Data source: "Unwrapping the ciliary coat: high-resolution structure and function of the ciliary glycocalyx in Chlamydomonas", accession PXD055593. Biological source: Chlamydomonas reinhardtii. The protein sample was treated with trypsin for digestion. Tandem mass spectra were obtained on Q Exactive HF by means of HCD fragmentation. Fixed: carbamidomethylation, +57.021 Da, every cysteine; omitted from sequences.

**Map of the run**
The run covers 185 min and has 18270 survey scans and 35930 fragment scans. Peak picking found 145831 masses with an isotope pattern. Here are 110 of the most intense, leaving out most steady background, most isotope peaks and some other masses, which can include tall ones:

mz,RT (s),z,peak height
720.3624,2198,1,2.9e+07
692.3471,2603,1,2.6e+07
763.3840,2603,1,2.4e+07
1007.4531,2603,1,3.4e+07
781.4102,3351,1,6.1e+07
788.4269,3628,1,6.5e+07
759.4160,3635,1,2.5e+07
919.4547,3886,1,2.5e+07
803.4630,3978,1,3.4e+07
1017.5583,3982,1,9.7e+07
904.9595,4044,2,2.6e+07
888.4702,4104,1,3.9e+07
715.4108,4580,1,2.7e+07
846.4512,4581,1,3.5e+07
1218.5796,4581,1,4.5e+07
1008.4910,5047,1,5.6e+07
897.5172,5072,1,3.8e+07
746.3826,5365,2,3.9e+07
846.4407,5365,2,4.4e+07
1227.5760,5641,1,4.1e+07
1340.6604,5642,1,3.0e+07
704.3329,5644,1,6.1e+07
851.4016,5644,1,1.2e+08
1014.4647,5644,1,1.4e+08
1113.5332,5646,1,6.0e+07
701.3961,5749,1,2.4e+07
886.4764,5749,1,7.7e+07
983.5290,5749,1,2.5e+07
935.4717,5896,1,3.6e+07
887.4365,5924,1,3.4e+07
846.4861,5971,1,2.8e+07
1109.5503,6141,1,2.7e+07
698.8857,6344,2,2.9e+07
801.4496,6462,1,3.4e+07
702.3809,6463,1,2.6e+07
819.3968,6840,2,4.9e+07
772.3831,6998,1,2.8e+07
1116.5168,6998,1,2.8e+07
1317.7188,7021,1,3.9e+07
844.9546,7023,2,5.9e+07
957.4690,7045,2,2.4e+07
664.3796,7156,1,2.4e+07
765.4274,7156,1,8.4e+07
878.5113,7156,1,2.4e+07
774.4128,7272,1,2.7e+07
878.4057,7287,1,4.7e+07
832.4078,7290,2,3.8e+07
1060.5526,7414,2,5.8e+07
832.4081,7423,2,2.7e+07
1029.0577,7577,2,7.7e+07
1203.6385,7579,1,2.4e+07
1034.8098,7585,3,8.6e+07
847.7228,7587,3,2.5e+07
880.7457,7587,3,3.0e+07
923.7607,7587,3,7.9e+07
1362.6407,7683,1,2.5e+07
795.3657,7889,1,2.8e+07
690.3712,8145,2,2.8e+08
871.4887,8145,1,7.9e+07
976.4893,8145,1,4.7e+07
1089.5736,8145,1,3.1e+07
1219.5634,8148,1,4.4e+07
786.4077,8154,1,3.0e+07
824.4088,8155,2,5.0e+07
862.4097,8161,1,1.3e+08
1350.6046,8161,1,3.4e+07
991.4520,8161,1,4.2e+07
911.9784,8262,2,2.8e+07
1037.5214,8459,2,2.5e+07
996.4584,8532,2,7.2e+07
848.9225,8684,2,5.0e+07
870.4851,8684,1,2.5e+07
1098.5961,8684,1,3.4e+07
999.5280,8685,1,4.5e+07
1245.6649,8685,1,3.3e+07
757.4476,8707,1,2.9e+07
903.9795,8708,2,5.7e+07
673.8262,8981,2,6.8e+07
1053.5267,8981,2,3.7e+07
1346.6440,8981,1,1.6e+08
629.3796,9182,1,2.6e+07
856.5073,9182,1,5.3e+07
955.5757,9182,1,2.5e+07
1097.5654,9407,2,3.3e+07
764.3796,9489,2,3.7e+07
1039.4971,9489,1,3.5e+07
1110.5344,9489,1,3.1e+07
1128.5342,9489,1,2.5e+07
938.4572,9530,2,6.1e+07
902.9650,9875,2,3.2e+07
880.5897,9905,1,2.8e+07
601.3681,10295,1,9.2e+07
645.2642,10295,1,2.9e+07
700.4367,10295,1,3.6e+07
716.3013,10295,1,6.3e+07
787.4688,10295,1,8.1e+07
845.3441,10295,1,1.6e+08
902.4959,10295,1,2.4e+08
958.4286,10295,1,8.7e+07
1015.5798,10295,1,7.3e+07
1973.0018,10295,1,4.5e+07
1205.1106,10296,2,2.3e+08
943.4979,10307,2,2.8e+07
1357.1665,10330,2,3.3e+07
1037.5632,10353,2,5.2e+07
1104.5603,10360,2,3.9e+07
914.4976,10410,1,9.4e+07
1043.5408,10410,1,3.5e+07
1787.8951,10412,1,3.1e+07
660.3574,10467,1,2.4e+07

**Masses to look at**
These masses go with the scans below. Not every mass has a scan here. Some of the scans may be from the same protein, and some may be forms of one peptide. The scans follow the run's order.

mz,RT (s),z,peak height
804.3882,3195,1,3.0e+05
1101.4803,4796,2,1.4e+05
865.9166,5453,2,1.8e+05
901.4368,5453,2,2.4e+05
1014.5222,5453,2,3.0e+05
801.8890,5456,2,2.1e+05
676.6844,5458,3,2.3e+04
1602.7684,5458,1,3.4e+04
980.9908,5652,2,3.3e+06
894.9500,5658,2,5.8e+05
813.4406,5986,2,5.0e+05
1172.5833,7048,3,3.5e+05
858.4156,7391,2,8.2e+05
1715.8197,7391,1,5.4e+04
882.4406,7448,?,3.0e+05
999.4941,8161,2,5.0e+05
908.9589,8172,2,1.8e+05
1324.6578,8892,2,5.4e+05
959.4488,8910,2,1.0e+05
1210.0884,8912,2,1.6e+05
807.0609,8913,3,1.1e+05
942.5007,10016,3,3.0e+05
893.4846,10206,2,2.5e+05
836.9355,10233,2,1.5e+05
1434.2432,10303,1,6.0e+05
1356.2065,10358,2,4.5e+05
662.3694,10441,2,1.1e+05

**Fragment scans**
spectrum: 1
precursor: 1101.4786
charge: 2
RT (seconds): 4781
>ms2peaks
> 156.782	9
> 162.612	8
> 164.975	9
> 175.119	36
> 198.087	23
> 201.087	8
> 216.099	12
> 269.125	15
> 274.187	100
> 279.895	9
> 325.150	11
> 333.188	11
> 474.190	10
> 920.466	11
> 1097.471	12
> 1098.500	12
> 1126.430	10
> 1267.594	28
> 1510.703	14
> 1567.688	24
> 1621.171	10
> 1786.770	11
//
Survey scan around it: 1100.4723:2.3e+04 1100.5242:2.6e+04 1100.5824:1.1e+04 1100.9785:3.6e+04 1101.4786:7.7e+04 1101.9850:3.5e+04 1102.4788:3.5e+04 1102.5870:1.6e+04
What it could be:
- GGTAESMGGGEGLGTSYGNEDVR picked at isotope +1 (0.90)
Protein: CCDC113/CCDC96 coiled-coil domain-containing protein (CHLRE_03g160050v5, A0A2K3DWC0)
Explained peaks:
m/z 175.12: y1 +R
m/z 274.19: y2 +V
m/z 1097.47: y10
m/z 1267.59: y12 +GL
m/z 1510.70: y15 +GGE
m/z 1567.69: y16 +G
m/z 216.10: b3 +GGT
m/z 198.09: b3-H2O
m/z 269.13: b4-H2O
m/z 201.09: int(AE)

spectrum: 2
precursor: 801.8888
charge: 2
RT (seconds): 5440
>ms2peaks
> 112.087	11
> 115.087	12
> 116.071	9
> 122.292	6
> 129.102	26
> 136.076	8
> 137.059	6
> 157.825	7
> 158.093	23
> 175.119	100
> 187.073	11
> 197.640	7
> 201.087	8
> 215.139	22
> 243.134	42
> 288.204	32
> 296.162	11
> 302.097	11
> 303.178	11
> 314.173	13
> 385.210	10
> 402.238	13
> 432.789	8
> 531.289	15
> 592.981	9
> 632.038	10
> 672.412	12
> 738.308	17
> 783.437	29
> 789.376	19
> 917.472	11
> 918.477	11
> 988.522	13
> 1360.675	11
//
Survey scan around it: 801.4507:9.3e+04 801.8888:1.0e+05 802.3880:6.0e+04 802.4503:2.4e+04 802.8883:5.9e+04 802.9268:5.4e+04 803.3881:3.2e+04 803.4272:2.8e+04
What it could be:
- LEADDAAKEEEVQR (0.99)
Protein: CCDC113/CCDC96 coiled-coil domain-containing protein (CHLRE_03g160050v5, A0A2K3DWC0)
Explained peaks:
m/z 175.12: y1 +R
m/z 303.18: y2 +Q
m/z 531.29: y4 +EV
m/z 789.38: y6 +EE
m/z 917.47: y7 +K
m/z 243.13: b2 +LE
m/z 314.17: b3 +A
m/z 158.09: y1-NH3
m/z 296.16: b3-H2O
m/z 215.14: a2
m/z 187.07: int(AD)
m/z 201.09: int(EA)
m/z 302.10: int(ADD)
m/z 112.09: imm(R-NH3)
m/z 918.48: y7 13C

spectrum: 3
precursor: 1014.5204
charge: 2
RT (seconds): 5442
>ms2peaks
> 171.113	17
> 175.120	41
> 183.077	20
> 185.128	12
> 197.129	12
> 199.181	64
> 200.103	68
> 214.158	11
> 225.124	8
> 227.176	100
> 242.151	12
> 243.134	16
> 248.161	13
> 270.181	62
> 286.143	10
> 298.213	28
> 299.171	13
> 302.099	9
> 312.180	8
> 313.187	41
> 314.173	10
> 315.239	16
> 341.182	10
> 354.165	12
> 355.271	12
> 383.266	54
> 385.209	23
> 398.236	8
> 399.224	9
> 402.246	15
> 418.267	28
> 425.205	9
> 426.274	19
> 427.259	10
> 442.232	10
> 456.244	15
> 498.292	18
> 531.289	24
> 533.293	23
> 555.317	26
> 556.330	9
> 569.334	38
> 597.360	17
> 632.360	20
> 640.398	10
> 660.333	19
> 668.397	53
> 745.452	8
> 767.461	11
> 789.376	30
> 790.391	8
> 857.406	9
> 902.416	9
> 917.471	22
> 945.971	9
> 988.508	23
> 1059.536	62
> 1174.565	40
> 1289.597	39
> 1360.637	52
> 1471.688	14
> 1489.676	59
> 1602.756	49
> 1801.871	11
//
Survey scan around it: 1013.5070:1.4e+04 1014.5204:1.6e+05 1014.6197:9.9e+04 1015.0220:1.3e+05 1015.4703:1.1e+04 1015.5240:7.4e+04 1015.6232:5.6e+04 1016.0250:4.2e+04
Against scan 2, the neutral mass is about 425.26 Da heavier. Shared peaks include scan 2's y1, y4, y6 and y7. Moved by the same mass: that scan's b2 to 668.40 (b6 here).
What it could be:
- LLAQLEADDAAKEEEVQR (0.99)
Protein: CCDC113/CCDC96 coiled-coil domain-containing protein (CHLRE_03g160050v5, A0A2K3DWC0)
Explained peaks:
m/z 175.12: y1 +R
m/z 402.25: y3 +VQ
m/z 531.29: y4 +E
m/z 660.33: y5 +E
m/z 789.38: y6 +E
m/z 917.47: y7 +K
m/z 988.51: y8 +A
m/z 1059.54: y9 +A
m/z 1174.57: y10 +D
m/z 1289.60: y11 +D
m/z 1360.64: y12 +A
m/z 1489.68: y13 +E
m/z 1602.76: y14 +L
m/z 1801.87: y16 +AQ
m/z 227.18: b2 +LL
m/z 298.21: b3 +A
m/z 426.27: b4 +Q
m/z 668.40: b6 +LE
m/z 857.41: y15-NH3^2
m/z 199.18: a2
m/z 185.13: int(LA)
m/z 200.10: int(AQ)
m/z 225.12: int(LE-H2O)
m/z 242.15: int(QL)
m/z 243.13: int(LE)
m/z 302.10: int(ADD)
m/z 313.19: int(LAQ)
m/z 314.17: int(LEA)
m/z 442.23: int(AQLE)

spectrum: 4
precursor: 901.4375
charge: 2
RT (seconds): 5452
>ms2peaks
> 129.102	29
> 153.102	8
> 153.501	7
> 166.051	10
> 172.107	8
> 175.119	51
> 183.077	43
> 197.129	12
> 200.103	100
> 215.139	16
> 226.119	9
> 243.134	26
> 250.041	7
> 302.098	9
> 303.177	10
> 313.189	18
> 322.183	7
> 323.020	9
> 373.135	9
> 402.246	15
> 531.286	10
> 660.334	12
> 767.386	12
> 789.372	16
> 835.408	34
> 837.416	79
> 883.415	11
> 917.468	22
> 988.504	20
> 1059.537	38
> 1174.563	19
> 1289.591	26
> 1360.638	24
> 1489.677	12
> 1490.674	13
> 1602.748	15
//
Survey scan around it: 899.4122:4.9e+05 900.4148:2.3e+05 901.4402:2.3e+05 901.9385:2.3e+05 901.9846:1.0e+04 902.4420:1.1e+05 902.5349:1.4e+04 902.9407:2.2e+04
Relative to scan 2, this peptide measures about 199.10 Da heavier. Recurring here: scan 2's y1, y2, y4, y6 and y7.
What it could be:
- AQLEADDAAKEEEVQR (0.99)
Protein: CCDC113/CCDC96 coiled-coil domain-containing protein (CHLRE_03g160050v5, A0A2K3DWC0)
Explained peaks:
m/z 175.12: y1 +R
m/z 303.18: y2 +Q
m/z 402.25: y3 +V
m/z 531.29: y4 +E
m/z 660.33: y5 +E
m/z 789.37: y6 +E
m/z 917.47: y7 +K
m/z 988.50: y8 +A
m/z 1059.54: y9 +A
m/z 1174.56: y10 +D
m/z 1289.59: y11 +D
m/z 1360.64: y12 +A
m/z 1489.68: y13 +E
m/z 1602.75: y14 +L
m/z 200.10: b2 +AQ
m/z 313.19: b3 +L
m/z 183.08: b2-NH3
m/z 172.11: a2
m/z 215.14: int(LE-CO)
m/z 243.13: int(LE)
m/z 302.10: int(ADD)
m/z 373.14: int(ADDA)
m/z 1490.67: y13 13C

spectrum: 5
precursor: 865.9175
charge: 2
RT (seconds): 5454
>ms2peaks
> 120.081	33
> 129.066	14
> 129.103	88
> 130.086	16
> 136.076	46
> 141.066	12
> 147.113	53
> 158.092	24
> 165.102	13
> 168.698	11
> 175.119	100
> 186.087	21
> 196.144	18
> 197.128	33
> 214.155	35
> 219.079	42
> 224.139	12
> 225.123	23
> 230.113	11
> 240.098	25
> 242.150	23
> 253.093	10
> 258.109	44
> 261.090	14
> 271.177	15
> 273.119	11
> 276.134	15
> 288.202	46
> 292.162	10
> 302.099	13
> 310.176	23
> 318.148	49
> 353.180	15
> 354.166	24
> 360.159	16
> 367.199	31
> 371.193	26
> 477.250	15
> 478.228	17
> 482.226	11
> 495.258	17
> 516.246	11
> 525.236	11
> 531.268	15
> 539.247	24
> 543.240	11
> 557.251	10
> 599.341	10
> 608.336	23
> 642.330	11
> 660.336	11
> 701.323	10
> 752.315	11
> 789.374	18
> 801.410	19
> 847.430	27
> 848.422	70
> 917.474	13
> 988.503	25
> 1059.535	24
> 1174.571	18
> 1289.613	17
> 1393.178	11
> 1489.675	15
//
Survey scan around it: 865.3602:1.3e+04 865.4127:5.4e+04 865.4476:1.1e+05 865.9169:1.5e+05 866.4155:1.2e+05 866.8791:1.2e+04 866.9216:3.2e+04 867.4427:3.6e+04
Compared with scan 4, this peptide measures about 71.04 Da lighter. The two peak together, so the shorter may have broken off the longer in the ion source. Recurring here: that scan's y5, y6, y7, y8, y9, y10, y11 and y13. Moved by the same mass: scan 4's b3 to 242.15 (b2 here).
What it could be:
- QLEADDAAKEEEVQR (0.99)
Protein: CCDC113/CCDC96 coiled-coil domain-containing protein (CHLRE_03g160050v5, A0A2K3DWC0)
Explained peaks:
m/z 175.12: y1 +R
m/z 660.34: y5
m/z 789.37: y6 +E
m/z 917.47: y7 +K
m/z 988.50: y8 +A
m/z 1059.54: y9 +A
m/z 1174.57: y10 +D
m/z 1289.61: y11 +D
m/z 1489.68: y13 +EA
m/z 242.15: b2 +QL
m/z 371.19: b3 +E
m/z 557.25: b5 +AD
m/z 158.09: y1-NH3
m/z 642.33: y5-H2O
m/z 224.14: b2-H2O
m/z 225.12: b2-NH3
m/z 353.18: b3-H2O
m/z 354.17: b3-NH3
m/z 539.25: b5-H2O
m/z 214.16: a2
m/z 258.11: int(DAA)
m/z 271.18: int(AAK)
m/z 302.10: int(ADD)

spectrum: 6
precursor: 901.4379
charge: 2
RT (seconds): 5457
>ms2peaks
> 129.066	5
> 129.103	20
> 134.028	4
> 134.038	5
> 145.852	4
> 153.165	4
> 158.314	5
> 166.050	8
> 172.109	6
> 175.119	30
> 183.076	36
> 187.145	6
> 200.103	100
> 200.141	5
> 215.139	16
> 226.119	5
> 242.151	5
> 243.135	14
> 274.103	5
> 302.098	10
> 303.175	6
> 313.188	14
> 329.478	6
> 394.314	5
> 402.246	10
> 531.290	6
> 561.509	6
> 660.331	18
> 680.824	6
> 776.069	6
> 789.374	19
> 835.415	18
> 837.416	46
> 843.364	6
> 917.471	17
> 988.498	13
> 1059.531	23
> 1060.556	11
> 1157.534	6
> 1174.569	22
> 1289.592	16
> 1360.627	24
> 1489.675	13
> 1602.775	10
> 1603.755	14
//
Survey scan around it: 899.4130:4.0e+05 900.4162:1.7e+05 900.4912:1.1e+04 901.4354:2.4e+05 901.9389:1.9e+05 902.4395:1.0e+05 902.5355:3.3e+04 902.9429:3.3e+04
The same precursor as scan 4 and at about the same time. Shared peaks include that scan's y7, y8, y9, y10, y11, y12, y13 and y14.
What it could be:
- AQLEADDAAKEEEVQR (0.99)
Protein: CCDC113/CCDC96 coiled-coil domain-containing protein (CHLRE_03g160050v5, A0A2K3DWC0)
Explained peaks:
m/z 175.12: y1 +R
m/z 303.18: y2 +Q
m/z 402.25: y3 +V
m/z 531.29: y4 +E
m/z 660.33: y5 +E
m/z 789.37: y6 +E
m/z 917.47: y7 +K
m/z 988.50: y8 +A
m/z 1059.53: y9 +A
m/z 1174.57: y10 +D
m/z 1289.59: y11 +D
m/z 1360.63: y12 +A
m/z 680.82: y12^2
m/z 1489.68: y13 +E
m/z 1602.78: y14 +L
m/z 200.10: b2 +AQ
m/z 313.19: b3 +L
m/z 1157.53: y10-NH3
m/z 183.08: b2-NH3
m/z 172.11: a2
m/z 200.14: int(AK)
m/z 215.14: int(LE-CO)
m/z 242.15: int(QL)
m/z 243.14: int(LE)
m/z 302.10: int(ADD)

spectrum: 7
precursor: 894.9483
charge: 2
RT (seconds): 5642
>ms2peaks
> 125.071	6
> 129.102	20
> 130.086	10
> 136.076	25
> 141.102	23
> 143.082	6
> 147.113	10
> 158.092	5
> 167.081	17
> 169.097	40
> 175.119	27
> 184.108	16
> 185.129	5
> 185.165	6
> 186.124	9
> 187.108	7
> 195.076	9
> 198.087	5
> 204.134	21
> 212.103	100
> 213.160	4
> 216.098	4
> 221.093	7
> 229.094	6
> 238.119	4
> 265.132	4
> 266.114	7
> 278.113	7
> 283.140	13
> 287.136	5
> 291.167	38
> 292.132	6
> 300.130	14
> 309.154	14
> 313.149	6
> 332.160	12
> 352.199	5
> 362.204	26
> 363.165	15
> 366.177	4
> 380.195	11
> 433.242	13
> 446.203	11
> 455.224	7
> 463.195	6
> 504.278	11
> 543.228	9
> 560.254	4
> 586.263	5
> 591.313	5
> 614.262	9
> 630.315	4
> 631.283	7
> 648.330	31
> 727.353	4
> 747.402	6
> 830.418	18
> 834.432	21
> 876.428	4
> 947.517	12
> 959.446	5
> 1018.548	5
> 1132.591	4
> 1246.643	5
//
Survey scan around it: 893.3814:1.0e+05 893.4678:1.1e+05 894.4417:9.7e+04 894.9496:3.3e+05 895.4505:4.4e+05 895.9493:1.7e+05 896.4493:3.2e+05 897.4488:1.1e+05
What it could be:
- PNPAYNNALSVGSAAASGK (0.99)
Protein: Uncharacterized protein (CHLRE_11g477100v5, A0A2K3D8F0)
Explained peaks:
m/z 147.11: y1 +K
m/z 204.13: y2 +G
m/z 291.17: y3 +S
m/z 362.20: y4 +A
m/z 433.24: y5 +A
m/z 504.28: y6 +A
m/z 591.31: y7 +S
m/z 648.33: y8 +G
m/z 747.40: y9 +V
m/z 834.43: y10 +S
m/z 947.52: y11 +L
m/z 1018.55: y12 +A
m/z 1132.59: y13 +N
m/z 1246.64: y14 +N
m/z 212.10: b2 +PN
m/z 309.15: b3 +P
m/z 380.20: b4 +A
m/z 129.10: y1-H2O
m/z 130.09: y1-NH3
m/z 186.12: y2-H2O
m/z 187.11: y2-NH3
m/z 630.32: y8-H2O
m/z 195.08: b2-NH3
m/z 292.13: b3-NH3
m/z 363.17: b4-NH3
m/z 184.11: a2
m/z 352.20: a4
m/z 141.10: int(PA-CO)
m/z 143.08: int(AA)
m/z 169.10: int(PA)
m/z 185.13: int(AL)
m/z 198.09: int(GSA-H2O)
m/z 216.10: int(GSA)
m/z 229.09: int(NN)
m/z 278.11: int(YN)
m/z 283.14: int(NPA)
m/z 287.14: int(GSAA)
m/z 300.13: int(NNA)
m/z 332.16: int(PAY)
m/z 446.20: int(NPAY)
m/z 463.20: int(AYNN)
m/z 631.28: int(PAYNNA)
m/z 136.08: imm(Y)

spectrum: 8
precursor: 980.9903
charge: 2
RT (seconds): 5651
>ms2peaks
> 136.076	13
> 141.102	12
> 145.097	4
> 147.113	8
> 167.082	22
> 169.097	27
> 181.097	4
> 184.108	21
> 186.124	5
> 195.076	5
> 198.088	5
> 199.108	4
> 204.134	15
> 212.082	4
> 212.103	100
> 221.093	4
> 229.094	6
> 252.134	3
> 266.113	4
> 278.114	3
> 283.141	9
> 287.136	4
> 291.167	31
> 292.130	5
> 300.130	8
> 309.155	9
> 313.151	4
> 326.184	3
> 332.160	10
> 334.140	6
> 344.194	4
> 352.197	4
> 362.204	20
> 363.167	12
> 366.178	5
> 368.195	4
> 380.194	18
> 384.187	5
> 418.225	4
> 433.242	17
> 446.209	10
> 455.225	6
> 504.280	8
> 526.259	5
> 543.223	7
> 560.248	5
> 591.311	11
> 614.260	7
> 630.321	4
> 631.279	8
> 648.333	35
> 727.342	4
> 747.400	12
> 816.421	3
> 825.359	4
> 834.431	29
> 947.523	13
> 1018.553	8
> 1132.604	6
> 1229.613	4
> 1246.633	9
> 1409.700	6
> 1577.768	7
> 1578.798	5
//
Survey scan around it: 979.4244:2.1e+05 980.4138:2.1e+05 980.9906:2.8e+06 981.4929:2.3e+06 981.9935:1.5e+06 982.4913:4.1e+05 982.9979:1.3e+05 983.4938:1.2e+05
Compared with scan 7, the neutral mass is about 172.08 Da heavier. The peaks in common include that scan's y7, y8, y9, y10, y11, y12, y13 and y14. Moved by the same mass: scan 7's b2 to 384.19 (b4 here).
What it could be:
- ATPNPAYNNALSVGSAAASGK (0.98)
Protein: Uncharacterized protein (CHLRE_11g477100v5, A0A2K3D8F0)
Explained peaks:
m/z 147.11: y1 +K
m/z 204.13: y2 +G
m/z 291.17: y3 +S
m/z 362.20: y4 +A
m/z 433.24: y5 +A
m/z 504.28: y6 +A
m/z 591.31: y7 +S
m/z 648.33: y8 +G
m/z 747.40: y9 +V
m/z 834.43: y10 +S
m/z 947.52: y11 +L
m/z 1018.55: y12 +A
m/z 1132.60: y13 +N
m/z 1246.63: y14 +N
m/z 1409.70: y15 +Y
m/z 384.19: b4
m/z 186.12: y2-H2O
m/z 344.19: y4-H2O
m/z 630.32: y8-H2O
m/z 816.42: y10-H2O
m/z 1229.61: y14-NH3
m/z 252.13: b3-H2O
m/z 366.18: b4-H2O
m/z 145.10: a2
m/z 141.10: int(PA-CO)
m/z 169.10: int(PA)
m/z 181.10: int(TP-H2O)
m/z 184.11: int(PN-CO)
m/z 199.11: int(TP)
m/z 212.10: int(PN)
m/z 229.09: int(NN)
m/z 278.11: int(YN)
m/z 283.14: int(NPA)
m/z 287.14: int(GSAA)
m/z 300.13: int(NNA)
m/z 309.16: int(PNP)
m/z 313.15: int(TPN)
m/z 332.16: int(PAY)
m/z 380.19: int(PNPA)
m/z 560.25: int(PAYNN)
m/z 631.28: int(PAYNNA)
m/z 136.08: imm(Y)

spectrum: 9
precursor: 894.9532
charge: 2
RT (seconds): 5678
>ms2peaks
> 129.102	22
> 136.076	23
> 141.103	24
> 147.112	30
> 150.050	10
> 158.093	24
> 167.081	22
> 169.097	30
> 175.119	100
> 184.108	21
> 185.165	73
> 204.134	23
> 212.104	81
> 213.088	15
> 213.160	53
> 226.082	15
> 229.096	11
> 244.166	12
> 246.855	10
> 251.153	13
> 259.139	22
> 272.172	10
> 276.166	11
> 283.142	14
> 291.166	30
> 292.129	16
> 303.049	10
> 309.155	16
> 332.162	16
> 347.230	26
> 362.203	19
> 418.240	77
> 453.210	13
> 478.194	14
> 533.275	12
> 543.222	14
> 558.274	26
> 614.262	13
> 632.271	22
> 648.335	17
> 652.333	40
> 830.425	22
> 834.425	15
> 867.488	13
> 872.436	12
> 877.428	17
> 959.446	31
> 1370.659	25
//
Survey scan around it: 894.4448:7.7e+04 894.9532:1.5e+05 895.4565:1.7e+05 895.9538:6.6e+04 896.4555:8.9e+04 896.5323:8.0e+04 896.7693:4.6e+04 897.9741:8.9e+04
The same precursor as scan 7. Recurring here: that scan's b2, b3, y1, y2, y3, y4, y8 and y10.
What it could be:
- PNPAYNNALSVGSAAASGK (0.90)
Protein: Uncharacterized protein (CHLRE_11g477100v5, A0A2K3D8F0)
Explained peaks:
m/z 147.11: y1 +K
m/z 204.13: y2 +G
m/z 291.17: y3 +S
m/z 362.20: y4 +A
m/z 648.34: y8
m/z 834.43: y10 +SV
m/z 212.10: b2 +PN
m/z 309.16: b3 +P
m/z 129.10: y1-H2O
m/z 292.13: b3-NH3
m/z 184.11: a2
m/z 283.14: int(NPA)
m/z 332.16: int(PAY)
m/z 136.08: imm(Y)

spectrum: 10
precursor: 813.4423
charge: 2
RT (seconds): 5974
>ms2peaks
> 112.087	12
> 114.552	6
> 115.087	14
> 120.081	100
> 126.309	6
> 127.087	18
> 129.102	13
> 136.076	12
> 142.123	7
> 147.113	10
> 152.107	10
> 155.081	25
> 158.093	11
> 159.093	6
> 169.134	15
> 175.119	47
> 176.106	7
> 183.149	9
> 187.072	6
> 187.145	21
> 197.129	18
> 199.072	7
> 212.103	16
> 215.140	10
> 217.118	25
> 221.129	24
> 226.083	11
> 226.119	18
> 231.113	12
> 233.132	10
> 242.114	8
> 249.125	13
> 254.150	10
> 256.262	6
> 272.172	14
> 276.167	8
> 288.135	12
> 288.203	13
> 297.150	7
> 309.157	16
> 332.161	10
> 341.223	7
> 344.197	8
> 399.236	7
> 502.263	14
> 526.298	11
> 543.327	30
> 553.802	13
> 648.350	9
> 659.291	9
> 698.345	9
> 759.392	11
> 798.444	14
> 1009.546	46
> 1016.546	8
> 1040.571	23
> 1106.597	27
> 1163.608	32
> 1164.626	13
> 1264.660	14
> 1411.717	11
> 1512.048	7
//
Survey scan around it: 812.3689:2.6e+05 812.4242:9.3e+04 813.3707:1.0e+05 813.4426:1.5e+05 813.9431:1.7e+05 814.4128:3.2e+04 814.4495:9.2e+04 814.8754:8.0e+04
What it could be:
- LTFTGPPNTVRPQPT (0.99)
Protein: Uncharacterized protein (CHLRE_11g477100v5, A0A2K3D8F0)
Explained peaks:
m/z 217.12: y2 +PT
m/z 798.44: y7
m/z 1009.55: y9 +PN
m/z 1106.60: y10 +P
m/z 553.80: y10^2
m/z 1163.61: y11 +G
m/z 1264.66: y12 +T
m/z 1411.72: y13 +F
m/z 215.14: b2 +LT
m/z 197.13: b2-H2O
m/z 344.20: b3-H2O
m/z 502.26: b5-H2O
m/z 187.15: a2
m/z 309.16: int(PPN)
m/z 112.09: imm(R-NH3)
m/z 120.08: imm(F)

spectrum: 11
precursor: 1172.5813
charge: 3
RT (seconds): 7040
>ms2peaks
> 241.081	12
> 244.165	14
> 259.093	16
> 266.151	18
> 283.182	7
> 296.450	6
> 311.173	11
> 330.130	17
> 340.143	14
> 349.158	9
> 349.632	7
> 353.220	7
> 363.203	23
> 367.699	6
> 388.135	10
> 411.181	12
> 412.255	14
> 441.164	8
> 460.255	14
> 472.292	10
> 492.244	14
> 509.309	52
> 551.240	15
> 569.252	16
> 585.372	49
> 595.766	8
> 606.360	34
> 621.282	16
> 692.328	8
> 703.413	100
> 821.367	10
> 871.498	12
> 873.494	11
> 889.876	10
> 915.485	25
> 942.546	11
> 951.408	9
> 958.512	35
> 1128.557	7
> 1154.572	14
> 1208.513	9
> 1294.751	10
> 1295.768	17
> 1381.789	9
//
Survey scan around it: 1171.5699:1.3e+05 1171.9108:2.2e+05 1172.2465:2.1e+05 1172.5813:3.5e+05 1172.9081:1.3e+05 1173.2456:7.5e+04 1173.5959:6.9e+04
What it could be:
- AMHAASPPPAEEAEEEEAAAAASPAIAAPAPPPPAPK picked at isotope +3 (0.90)
Protein: Uncharacterized protein (CHLRE_11g477100v5, A0A2K3D8F0)
Explained peaks:
m/z 244.17: y2 +PK
m/z 412.26: y4 +PA
m/z 509.31: y5 +P
m/z 606.36: y6 +P
m/z 703.41: y7 +P
m/z 871.50: y9 +PA
m/z 942.55: y10 +A
m/z 1294.75: y14
m/z 1381.79: y15 +S
m/z 340.14: b3 +AMH
m/z 411.18: b4 +A
m/z 569.25: b6 +AS
m/z 551.24: b6-H2O
m/z 241.08: int(EE-H2O)
m/z 259.09: int(EE)
m/z 266.15: int(PPA)
m/z 311.17: int(AAPA)
m/z 330.13: int(AEE)
m/z 353.22: int(PAIA)
m/z 363.20: int(PPPA)
m/z 388.14: int(EEE)
m/z 460.26: int(PAPPP)
m/z 492.24: int(PPPAE)

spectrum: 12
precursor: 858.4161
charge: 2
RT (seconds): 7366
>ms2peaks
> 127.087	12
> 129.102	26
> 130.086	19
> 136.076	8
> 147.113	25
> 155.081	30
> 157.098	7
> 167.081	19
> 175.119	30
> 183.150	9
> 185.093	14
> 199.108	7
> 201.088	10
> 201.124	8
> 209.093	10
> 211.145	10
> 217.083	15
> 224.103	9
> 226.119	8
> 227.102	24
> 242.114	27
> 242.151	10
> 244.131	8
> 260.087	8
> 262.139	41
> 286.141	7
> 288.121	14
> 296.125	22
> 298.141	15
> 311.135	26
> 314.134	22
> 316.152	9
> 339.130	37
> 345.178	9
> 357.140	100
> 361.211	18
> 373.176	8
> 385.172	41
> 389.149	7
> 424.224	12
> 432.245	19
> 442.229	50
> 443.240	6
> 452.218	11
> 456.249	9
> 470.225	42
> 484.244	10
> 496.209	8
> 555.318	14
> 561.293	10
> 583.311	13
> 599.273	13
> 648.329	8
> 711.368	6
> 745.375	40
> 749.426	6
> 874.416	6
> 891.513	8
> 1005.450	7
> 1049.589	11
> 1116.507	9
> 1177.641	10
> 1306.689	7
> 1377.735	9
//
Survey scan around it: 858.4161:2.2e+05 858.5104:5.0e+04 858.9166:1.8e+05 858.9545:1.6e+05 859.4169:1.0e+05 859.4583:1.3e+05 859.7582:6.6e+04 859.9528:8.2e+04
What it could be:
- DTPAVLNVVVGCNDDK (0.90)
Protein: glyceraldehyde-3-phosphate dehydrogenase (NADP(+)) (phosphorylating) (CHLRE_07g354200v5, A8JFT3)
Explained peaks:
m/z 147.11: y1 +K
m/z 262.14: y2 +D
m/z 217.08: b2 +DT
m/z 314.13: b3 +P
m/z 385.17: b4 +A
m/z 484.24: b5 +V
m/z 711.37: b7 +LN
m/z 129.10: y1-H2O
m/z 130.09: y1-NH3
m/z 244.13: y2-H2O
m/z 296.13: b3-H2O
m/z 286.14: a3
m/z 456.25: a5

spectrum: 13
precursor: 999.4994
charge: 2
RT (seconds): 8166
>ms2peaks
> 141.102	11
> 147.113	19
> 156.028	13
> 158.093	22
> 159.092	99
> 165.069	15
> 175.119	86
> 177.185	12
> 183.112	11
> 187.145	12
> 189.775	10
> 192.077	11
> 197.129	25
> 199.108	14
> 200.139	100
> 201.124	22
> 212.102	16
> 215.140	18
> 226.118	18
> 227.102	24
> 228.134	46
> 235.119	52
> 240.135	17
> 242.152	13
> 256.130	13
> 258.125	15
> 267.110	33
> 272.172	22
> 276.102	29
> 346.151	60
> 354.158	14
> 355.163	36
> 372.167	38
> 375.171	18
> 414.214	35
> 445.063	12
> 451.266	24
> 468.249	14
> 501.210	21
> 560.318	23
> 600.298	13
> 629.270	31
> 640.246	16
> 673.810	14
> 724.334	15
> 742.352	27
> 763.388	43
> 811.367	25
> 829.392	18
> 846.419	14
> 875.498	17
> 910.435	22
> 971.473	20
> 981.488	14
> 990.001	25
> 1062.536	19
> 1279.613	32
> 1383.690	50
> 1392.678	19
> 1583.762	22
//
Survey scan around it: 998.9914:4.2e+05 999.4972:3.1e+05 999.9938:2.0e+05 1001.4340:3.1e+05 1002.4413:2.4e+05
What it could be: not identified

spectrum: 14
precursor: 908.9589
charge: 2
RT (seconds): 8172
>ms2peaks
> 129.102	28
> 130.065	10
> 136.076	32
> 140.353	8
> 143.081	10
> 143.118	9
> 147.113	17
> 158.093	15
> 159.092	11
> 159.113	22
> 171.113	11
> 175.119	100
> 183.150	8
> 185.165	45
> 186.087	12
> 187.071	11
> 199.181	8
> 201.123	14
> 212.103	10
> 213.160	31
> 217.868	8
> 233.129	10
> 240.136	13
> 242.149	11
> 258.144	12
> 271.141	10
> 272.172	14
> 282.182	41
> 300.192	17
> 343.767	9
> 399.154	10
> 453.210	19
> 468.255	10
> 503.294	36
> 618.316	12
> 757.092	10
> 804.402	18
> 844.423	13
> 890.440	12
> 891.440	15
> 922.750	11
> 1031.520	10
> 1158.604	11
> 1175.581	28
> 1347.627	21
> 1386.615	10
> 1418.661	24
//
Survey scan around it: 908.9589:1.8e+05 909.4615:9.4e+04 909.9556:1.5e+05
What it could be:
- VISVAGDGSGAVWDLASGR (0.90)
Protein: Uncharacterized protein (CHLRE_16g678808v5, A0A2K3CU23)
Explained peaks:
m/z 175.12: y1 +R
m/z 503.29: y5
m/z 618.32: y6 +D
m/z 804.40: y7 +W
m/z 1031.52: y10 +GAV
m/z 1175.58: y12 +GS
m/z 1347.63: y14 +GD
m/z 1418.66: y15 +A
m/z 213.16: b2 +VI
m/z 300.19: b3 +S
m/z 158.09: y1-NH3
m/z 282.18: b3-H2O
m/z 185.17: a2
m/z 143.12: int(VA-CO)
m/z 171.11: int(VA)
m/z 201.12: int(IS)
m/z 240.14: int(SVA-H2O)
m/z 258.14: int(SVA)
m/z 159.09: imm(W)

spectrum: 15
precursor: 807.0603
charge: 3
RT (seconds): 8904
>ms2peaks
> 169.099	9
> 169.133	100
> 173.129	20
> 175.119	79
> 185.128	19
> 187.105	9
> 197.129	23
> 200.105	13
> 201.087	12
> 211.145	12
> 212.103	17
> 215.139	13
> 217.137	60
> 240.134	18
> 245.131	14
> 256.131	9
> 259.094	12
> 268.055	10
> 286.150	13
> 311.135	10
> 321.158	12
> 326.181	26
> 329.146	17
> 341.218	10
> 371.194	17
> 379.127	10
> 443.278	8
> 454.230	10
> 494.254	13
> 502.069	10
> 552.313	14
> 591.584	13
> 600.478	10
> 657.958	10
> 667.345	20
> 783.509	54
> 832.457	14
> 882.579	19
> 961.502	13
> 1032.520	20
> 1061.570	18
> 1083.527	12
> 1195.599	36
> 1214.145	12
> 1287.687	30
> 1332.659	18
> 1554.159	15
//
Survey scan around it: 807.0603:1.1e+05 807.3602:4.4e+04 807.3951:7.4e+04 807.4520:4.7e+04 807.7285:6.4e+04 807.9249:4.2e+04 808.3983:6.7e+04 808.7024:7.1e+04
What it could be:
- LMGSIEEAQQHYAELSESIQR (0.90)
Protein: CCDC113/CCDC96 coiled-coil domain-containing protein (CHLRE_03g160050v5, A0A2K3DWC0)
Explained peaks:
m/z 175.12: y1 +R
m/z 832.46: y7
m/z 961.50: y8 +E
m/z 1032.52: y9 +A
m/z 1195.60: y10 +Y
m/z 1332.66: y11 +H
m/z 245.13: b2 +LM
m/z 286.15: y2-NH3
m/z 217.14: a2
m/z 311.14: int(EAQ-H2O)
m/z 329.15: int(EAQ)

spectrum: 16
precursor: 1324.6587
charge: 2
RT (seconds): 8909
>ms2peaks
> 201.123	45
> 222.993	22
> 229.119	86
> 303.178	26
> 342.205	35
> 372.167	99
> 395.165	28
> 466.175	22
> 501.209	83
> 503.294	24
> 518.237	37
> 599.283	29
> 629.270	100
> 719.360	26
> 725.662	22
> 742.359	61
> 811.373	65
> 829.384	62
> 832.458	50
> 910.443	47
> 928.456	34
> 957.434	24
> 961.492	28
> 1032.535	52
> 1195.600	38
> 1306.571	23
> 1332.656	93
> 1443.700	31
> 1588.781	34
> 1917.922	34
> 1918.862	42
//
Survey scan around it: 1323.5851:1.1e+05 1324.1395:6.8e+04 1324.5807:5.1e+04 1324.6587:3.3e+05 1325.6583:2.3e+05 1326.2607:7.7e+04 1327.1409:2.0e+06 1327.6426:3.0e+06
What it could be:
- EVLMGSIEEAQQHYAELSESIQR picked at isotope +1 (0.90)
Protein: CCDC113/CCDC96 coiled-coil domain-containing protein (CHLRE_03g160050v5, A0A2K3DWC0)
Explained peaks:
m/z 303.18: y2 +QR
m/z 503.29: y4 +SI
m/z 719.36: y6 +SE
m/z 832.46: y7 +L
m/z 961.49: y8 +E
m/z 1032.54: y9 +A
m/z 1195.60: y10 +Y
m/z 1332.66: y11 +H
m/z 1588.78: y13 +QQ
m/z 1917.92: y16 +EEA
m/z 229.12: b2 +EV
m/z 342.21: b3 +L
m/z 1443.70: y12-NH3
m/z 599.28: b6-H2O
m/z 201.12: a2
m/z 372.17: int(HYA)
m/z 501.21: int(HYAE)

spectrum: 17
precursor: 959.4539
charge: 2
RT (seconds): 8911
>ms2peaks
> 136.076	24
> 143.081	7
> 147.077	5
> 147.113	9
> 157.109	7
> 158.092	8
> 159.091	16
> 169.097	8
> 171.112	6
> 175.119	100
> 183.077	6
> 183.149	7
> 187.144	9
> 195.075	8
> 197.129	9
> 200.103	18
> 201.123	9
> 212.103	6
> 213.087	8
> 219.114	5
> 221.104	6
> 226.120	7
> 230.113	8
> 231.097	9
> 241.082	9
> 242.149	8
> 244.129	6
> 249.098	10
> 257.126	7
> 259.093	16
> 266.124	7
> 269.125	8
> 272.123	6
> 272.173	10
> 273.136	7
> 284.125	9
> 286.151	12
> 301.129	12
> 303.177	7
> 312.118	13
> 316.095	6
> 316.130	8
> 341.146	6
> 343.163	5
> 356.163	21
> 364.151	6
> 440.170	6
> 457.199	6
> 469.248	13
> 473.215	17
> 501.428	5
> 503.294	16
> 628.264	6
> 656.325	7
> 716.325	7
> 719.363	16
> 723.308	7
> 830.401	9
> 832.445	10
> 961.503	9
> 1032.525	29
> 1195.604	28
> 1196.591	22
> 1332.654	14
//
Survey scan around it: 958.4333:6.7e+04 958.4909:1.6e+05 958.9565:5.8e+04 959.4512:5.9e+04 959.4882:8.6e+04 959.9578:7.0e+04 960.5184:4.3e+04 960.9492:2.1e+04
Against scan 15, this peptide measures about 501.27 Da lighter. The peaks in common include that scan's y1, y7, y8, y9, y10 and y11.
What it could be:
- EEAQQHYAELSESIQR (0.99)
Protein: CCDC113/CCDC96 coiled-coil domain-containing protein (CHLRE_03g160050v5, A0A2K3DWC0)
Explained peaks:
m/z 175.12: y1 +R
m/z 303.18: y2 +Q
m/z 503.29: y4 +SI
m/z 719.36: y6 +SE
m/z 832.45: y7 +L
m/z 961.50: y8 +E
m/z 1032.53: y9 +A
m/z 1195.60: y10 +Y
m/z 1332.65: y11 +H
m/z 830.40: y14^2 +AQQ
m/z 259.09: b2 +EE
m/z 723.31: b6
m/z 157.11: y1-H2O
m/z 158.09: y1-NH3
m/z 286.15: y2-NH3
m/z 241.08: b2-H2O
m/z 312.12: b3-H2O
m/z 440.17: b4-H2O
m/z 231.10: a2
m/z 200.10: int(AQ)
m/z 201.12: int(LS)
m/z 242.15: int(IQ)
m/z 257.13: int(QQ)
m/z 266.12: int(QH)
m/z 273.14: int(HY-CO)
m/z 301.13: int(HY)
m/z 364.15: int(YAE)
m/z 136.08: imm(Y)

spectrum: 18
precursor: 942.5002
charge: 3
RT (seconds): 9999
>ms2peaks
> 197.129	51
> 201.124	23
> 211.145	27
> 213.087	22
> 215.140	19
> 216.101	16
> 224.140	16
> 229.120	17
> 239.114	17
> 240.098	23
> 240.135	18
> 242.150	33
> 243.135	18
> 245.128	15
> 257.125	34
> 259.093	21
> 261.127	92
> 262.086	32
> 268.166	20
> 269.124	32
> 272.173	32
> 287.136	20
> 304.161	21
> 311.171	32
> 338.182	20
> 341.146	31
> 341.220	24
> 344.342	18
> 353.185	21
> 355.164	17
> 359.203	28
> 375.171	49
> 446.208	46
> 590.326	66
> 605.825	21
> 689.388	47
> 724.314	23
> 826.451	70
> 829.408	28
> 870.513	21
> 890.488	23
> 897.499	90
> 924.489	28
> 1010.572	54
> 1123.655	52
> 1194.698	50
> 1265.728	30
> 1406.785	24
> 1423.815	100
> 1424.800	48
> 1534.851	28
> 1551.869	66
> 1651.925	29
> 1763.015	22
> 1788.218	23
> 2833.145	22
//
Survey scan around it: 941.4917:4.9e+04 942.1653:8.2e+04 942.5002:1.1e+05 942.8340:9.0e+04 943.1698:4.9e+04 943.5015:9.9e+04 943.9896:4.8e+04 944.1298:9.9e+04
What it could be:
- IM(ox)NATEELQQVQGTAALLAHVSISQR picked at isotope +1 (0.90)
- IM(ox)NATEELQQ(deam)VQGTAALLAHVSISQR (0.05)
Deamidation and a 13C precursor both add about 1 Da.
Protein: CCDC113/CCDC96 coiled-coil domain-containing protein (CHLRE_03g160050v5, A0A2K3DWC0)
Explained peaks for the first candidate:
m/z 590.33: y5
m/z 689.39: y6 +V
m/z 826.45: y7 +H
m/z 897.50: y8 +A
m/z 1010.57: y9 +L
m/z 1123.66: y10 +L
m/z 1194.70: y11 +A
m/z 1265.73: y12 +A
m/z 1423.82: y14 +GT
m/z 1551.87: y15 +Q
m/z 261.13: b2 +IM(ox)
m/z 375.17: b3 +N
m/z 446.21: b4 +A
m/z 1406.79: y14-NH3
m/z 1534.85: y15-NH3
m/z 197.13: b2-CH4SO
m/z 311.17: b3-CH4SO
m/z 201.12: int(SI)
m/z 215.14: int(EL-CO)
m/z 242.15: int(LQ)
m/z 243.14: int(EL)
m/z 257.13: int(QQ)
m/z 259.09: int(EE)
m/z 262.09: int(M(ox)N)
m/z 269.12: int(NAT-H2O)
m/z 287.14: int(NAT)

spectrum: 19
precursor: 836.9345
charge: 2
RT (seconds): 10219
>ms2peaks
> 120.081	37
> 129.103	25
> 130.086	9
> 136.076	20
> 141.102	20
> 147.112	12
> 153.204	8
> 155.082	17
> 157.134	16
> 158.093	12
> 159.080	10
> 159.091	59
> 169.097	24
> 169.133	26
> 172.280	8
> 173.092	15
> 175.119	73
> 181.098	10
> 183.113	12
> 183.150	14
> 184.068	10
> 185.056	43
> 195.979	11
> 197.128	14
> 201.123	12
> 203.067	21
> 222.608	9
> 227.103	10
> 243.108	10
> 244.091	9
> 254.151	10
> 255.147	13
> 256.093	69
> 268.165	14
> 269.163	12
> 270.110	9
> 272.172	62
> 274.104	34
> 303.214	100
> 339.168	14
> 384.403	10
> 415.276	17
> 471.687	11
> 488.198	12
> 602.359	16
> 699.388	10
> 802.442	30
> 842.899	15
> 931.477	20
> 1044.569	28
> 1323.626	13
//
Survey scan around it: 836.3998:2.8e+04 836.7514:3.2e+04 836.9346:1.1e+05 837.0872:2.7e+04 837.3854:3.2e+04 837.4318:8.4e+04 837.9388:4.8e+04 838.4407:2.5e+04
What it could be:
- DSALNQLEAELADKR (0.99)
Protein: CCDC113/CCDC96 coiled-coil domain-containing protein (CHLRE_03g160050v5, A0A2K3DWC0)
Explained peaks:
m/z 175.12: y1 +R
m/z 303.21: y2 +K
m/z 602.36: y5 +LAD
m/z 802.44: y7 +AE
m/z 931.48: y8 +E
m/z 1044.57: y9 +L
m/z 203.07: b2 +DS
m/z 274.10: b3 +A
m/z 158.09: y1-NH3
m/z 185.06: b2-H2O
m/z 256.09: b3-H2O
m/z 243.11: int(NQ)

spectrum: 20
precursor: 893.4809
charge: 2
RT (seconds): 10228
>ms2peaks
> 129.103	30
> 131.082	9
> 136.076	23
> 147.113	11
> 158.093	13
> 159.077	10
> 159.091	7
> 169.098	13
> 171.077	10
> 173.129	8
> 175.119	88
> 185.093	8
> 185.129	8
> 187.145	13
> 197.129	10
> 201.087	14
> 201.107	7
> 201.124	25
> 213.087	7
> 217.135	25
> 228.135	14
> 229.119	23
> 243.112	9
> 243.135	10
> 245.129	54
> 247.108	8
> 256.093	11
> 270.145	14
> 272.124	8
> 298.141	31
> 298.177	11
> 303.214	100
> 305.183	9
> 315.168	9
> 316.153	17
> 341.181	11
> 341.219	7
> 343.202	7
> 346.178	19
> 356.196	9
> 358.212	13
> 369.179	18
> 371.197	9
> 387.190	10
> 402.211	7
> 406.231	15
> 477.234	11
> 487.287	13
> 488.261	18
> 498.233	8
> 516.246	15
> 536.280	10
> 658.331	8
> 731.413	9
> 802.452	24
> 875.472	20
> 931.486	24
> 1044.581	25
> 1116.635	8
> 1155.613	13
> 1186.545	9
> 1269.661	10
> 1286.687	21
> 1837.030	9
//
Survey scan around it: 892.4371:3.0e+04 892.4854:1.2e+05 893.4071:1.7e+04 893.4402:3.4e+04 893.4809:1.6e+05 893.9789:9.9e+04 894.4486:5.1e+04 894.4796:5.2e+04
Relative to scan 19, this peptide measures about 113.09 Da heavier. Shared peaks include that scan's y1, y2, y7, y8 and y9. Shifted by that mass: that scan's b2 to 316.15 (b3 here), b3 to 387.19 (b4 here).
What it could be:
- LDSALNQLEAELADKR (0.99)
Protein: CCDC113/CCDC96 coiled-coil domain-containing protein (CHLRE_03g160050v5, A0A2K3DWC0)
Explained peaks:
m/z 175.12: y1 +R
m/z 303.21: y2 +K
m/z 731.41: y6
m/z 802.45: y7 +A
m/z 931.49: y8 +E
m/z 1044.58: y9 +L
m/z 1286.69: y11 +NQ
m/z 229.12: b2 +LD
m/z 316.15: b3 +S
m/z 387.19: b4 +A
m/z 158.09: y1-NH3
m/z 1155.61: y10-NH3
m/z 1269.66: y11-NH3
m/z 298.14: b3-H2O
m/z 369.18: b4-H2O
m/z 201.12: a2
m/z 131.08: int(SA-CO)
m/z 159.08: int(SA)
m/z 185.13: int(AL)
m/z 201.09: int(EA)
m/z 228.14: int(LN)
m/z 243.11: int(NQ)
m/z 243.14: int(LE)
m/z 315.17: int(ADK)
m/z 356.20: int(LNQ)
m/z 371.20: int(QLE)

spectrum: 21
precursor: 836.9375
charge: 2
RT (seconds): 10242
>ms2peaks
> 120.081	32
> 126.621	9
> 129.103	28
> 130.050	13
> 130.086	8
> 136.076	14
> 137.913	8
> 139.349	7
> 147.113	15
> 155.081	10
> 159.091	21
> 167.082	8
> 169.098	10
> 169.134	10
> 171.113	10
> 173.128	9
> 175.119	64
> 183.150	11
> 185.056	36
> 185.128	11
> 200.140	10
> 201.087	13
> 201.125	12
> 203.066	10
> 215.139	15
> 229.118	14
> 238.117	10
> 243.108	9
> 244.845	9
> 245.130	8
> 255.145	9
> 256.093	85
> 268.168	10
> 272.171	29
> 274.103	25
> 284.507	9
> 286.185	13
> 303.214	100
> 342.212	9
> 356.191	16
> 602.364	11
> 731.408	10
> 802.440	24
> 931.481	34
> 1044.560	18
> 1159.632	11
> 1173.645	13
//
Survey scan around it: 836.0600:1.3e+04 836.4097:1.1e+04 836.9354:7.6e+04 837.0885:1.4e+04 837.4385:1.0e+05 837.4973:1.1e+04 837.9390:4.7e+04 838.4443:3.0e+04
The same precursor as scan 19 and at about the same time. The peaks in common include scan 19's b2, b3, y1, y2, y5, y7, y8 and y9.
What it could be:
- DSALNQLEAELADKR (0.99)
Protein: CCDC113/CCDC96 coiled-coil domain-containing protein (CHLRE_03g160050v5, A0A2K3DWC0)
Explained peaks:
m/z 175.12: y1 +R
m/z 303.21: y2 +K
m/z 602.36: y5 +LAD
m/z 731.41: y6 +E
m/z 802.44: y7 +A
m/z 931.48: y8 +E
m/z 1044.56: y9 +L
m/z 203.07: b2 +DS
m/z 274.10: b3 +A
m/z 286.19: y2-NH3
m/z 185.06: b2-H2O
m/z 256.09: b3-H2O
m/z 185.13: int(AL)
m/z 201.09: int(EA)
m/z 243.11: int(NQ)
m/z 356.19: int(LNQ)

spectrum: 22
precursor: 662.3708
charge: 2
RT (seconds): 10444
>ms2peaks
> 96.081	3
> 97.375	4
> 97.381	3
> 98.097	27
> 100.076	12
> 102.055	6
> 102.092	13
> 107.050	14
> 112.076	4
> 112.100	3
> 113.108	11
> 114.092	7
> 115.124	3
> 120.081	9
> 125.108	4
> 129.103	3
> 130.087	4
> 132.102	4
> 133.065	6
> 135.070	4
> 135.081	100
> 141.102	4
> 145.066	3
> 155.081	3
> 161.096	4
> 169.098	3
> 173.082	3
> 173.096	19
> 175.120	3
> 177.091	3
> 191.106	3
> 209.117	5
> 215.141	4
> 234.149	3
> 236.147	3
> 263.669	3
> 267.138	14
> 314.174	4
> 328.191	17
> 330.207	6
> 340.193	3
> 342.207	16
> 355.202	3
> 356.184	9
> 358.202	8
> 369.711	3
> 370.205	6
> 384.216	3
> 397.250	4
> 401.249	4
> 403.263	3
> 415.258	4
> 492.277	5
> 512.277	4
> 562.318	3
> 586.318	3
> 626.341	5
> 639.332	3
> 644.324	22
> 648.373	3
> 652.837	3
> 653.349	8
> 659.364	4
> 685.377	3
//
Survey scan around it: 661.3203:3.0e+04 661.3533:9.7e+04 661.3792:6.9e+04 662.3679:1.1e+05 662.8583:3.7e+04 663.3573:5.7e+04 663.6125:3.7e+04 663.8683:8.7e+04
What it could be: no peptide assigned

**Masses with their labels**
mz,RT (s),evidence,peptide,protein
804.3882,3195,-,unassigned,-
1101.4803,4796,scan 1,GGTAESMGGGEGLGTSYGNEDVR picked at isotope +1,CCDC113/CCDC96 coiled-coil domain-containing protein (A0A2K3DWC0)
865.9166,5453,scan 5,QLEADDAAKEEEVQR,CCDC113/CCDC96 coiled-coil domain-containing protein (A0A2K3DWC0)
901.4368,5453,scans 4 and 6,AQLEADDAAKEEEVQR,CCDC113/CCDC96 coiled-coil domain-containing protein (A0A2K3DWC0)
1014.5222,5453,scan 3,LLAQLEADDAAKEEEVQR,CCDC113/CCDC96 coiled-coil domain-containing protein (A0A2K3DWC0)
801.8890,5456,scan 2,LEADDAAKEEEVQR,CCDC113/CCDC96 coiled-coil domain-containing protein (A0A2K3DWC0)
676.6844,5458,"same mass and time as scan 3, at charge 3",LLAQLEADDAAKEEEVQR,CCDC113/CCDC96 coiled-coil domain-containing protein (A0A2K3DWC0)
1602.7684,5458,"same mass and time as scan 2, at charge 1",LEADDAAKEEEVQR,CCDC113/CCDC96 coiled-coil domain-containing protein (A0A2K3DWC0)
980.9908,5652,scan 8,ATPNPAYNNALSVGSAAASGK,Uncharacterized protein (A0A2K3D8F0)
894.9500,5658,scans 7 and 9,PNPAYNNALSVGSAAASGK,Uncharacterized protein (A0A2K3D8F0)
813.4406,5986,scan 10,LTFTGPPNTVRPQPT,Uncharacterized protein (A0A2K3D8F0)
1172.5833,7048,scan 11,AMHAASPPPAEEAEEEEAAAAASPAIAAPAPPPPAPK picked at isotope +3,Uncharacterized protein (A0A2K3D8F0)
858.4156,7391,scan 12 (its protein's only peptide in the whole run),DTPAVLNVVVGCNDDK,glyceraldehyde-3-phosphate dehydrogenase (NADP(+)) (phosphorylating) (A8JFT3) (rests on one peptide)
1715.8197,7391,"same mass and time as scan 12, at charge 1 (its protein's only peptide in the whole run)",DTPAVLNVVVGCNDDK,glyceraldehyde-3-phosphate dehydrogenase (NADP(+)) (phosphorylating) (A8JFT3) (rests on one peptide)
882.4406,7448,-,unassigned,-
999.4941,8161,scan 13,unassigned,-
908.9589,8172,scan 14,VISVAGDGSGAVWDLASGR,Uncharacterized protein (A0A2K3CU23)
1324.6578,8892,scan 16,EVLMGSIEEAQQHYAELSESIQR picked at isotope +1,CCDC113/CCDC96 coiled-coil domain-containing protein (A0A2K3DWC0)
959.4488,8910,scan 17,EEAQQHYAELSESIQR,CCDC113/CCDC96 coiled-coil domain-containing protein (A0A2K3DWC0)
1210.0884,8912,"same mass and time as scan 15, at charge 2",LMGSIEEAQQHYAELSESIQR,CCDC113/CCDC96 coiled-coil domain-containing protein (A0A2K3DWC0)
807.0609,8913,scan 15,LMGSIEEAQQHYAELSESIQR,CCDC113/CCDC96 coiled-coil domain-containing protein (A0A2K3DWC0)
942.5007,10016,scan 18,IM(ox)NATEELQQVQGTAALLAHVSISQR picked at isotope +1,CCDC113/CCDC96 coiled-coil domain-containing protein (A0A2K3DWC0)
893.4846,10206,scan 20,LDSALNQLEAELADKR,CCDC113/CCDC96 coiled-coil domain-containing protein (A0A2K3DWC0)
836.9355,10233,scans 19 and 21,DSALNQLEAELADKR,CCDC113/CCDC96 coiled-coil domain-containing protein (A0A2K3DWC0)
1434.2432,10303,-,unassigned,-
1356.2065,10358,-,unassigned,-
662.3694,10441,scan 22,unassigned,-

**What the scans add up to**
- Scans 1, 2, 3, 4, 5, 6, 15, 16, 17, 18, 19, 20 and 21: 11 peptides of CCDC113/CCDC96 coiled-coil domain-containing protein (CHLRE_03g160050v5, A0A2K3DWC0). These scans cover residues 19-41, 275-292, 378-393, 437-459 and 464-489 of its 490 residues.
- Scans 7, 8, 9, 10 and 11: 4 peptides of Uncharacterized protein (CHLRE_11g477100v5, A0A2K3D8F0). These scans cover residues 351-365, 397-417 and 499-535 of its 574 residues.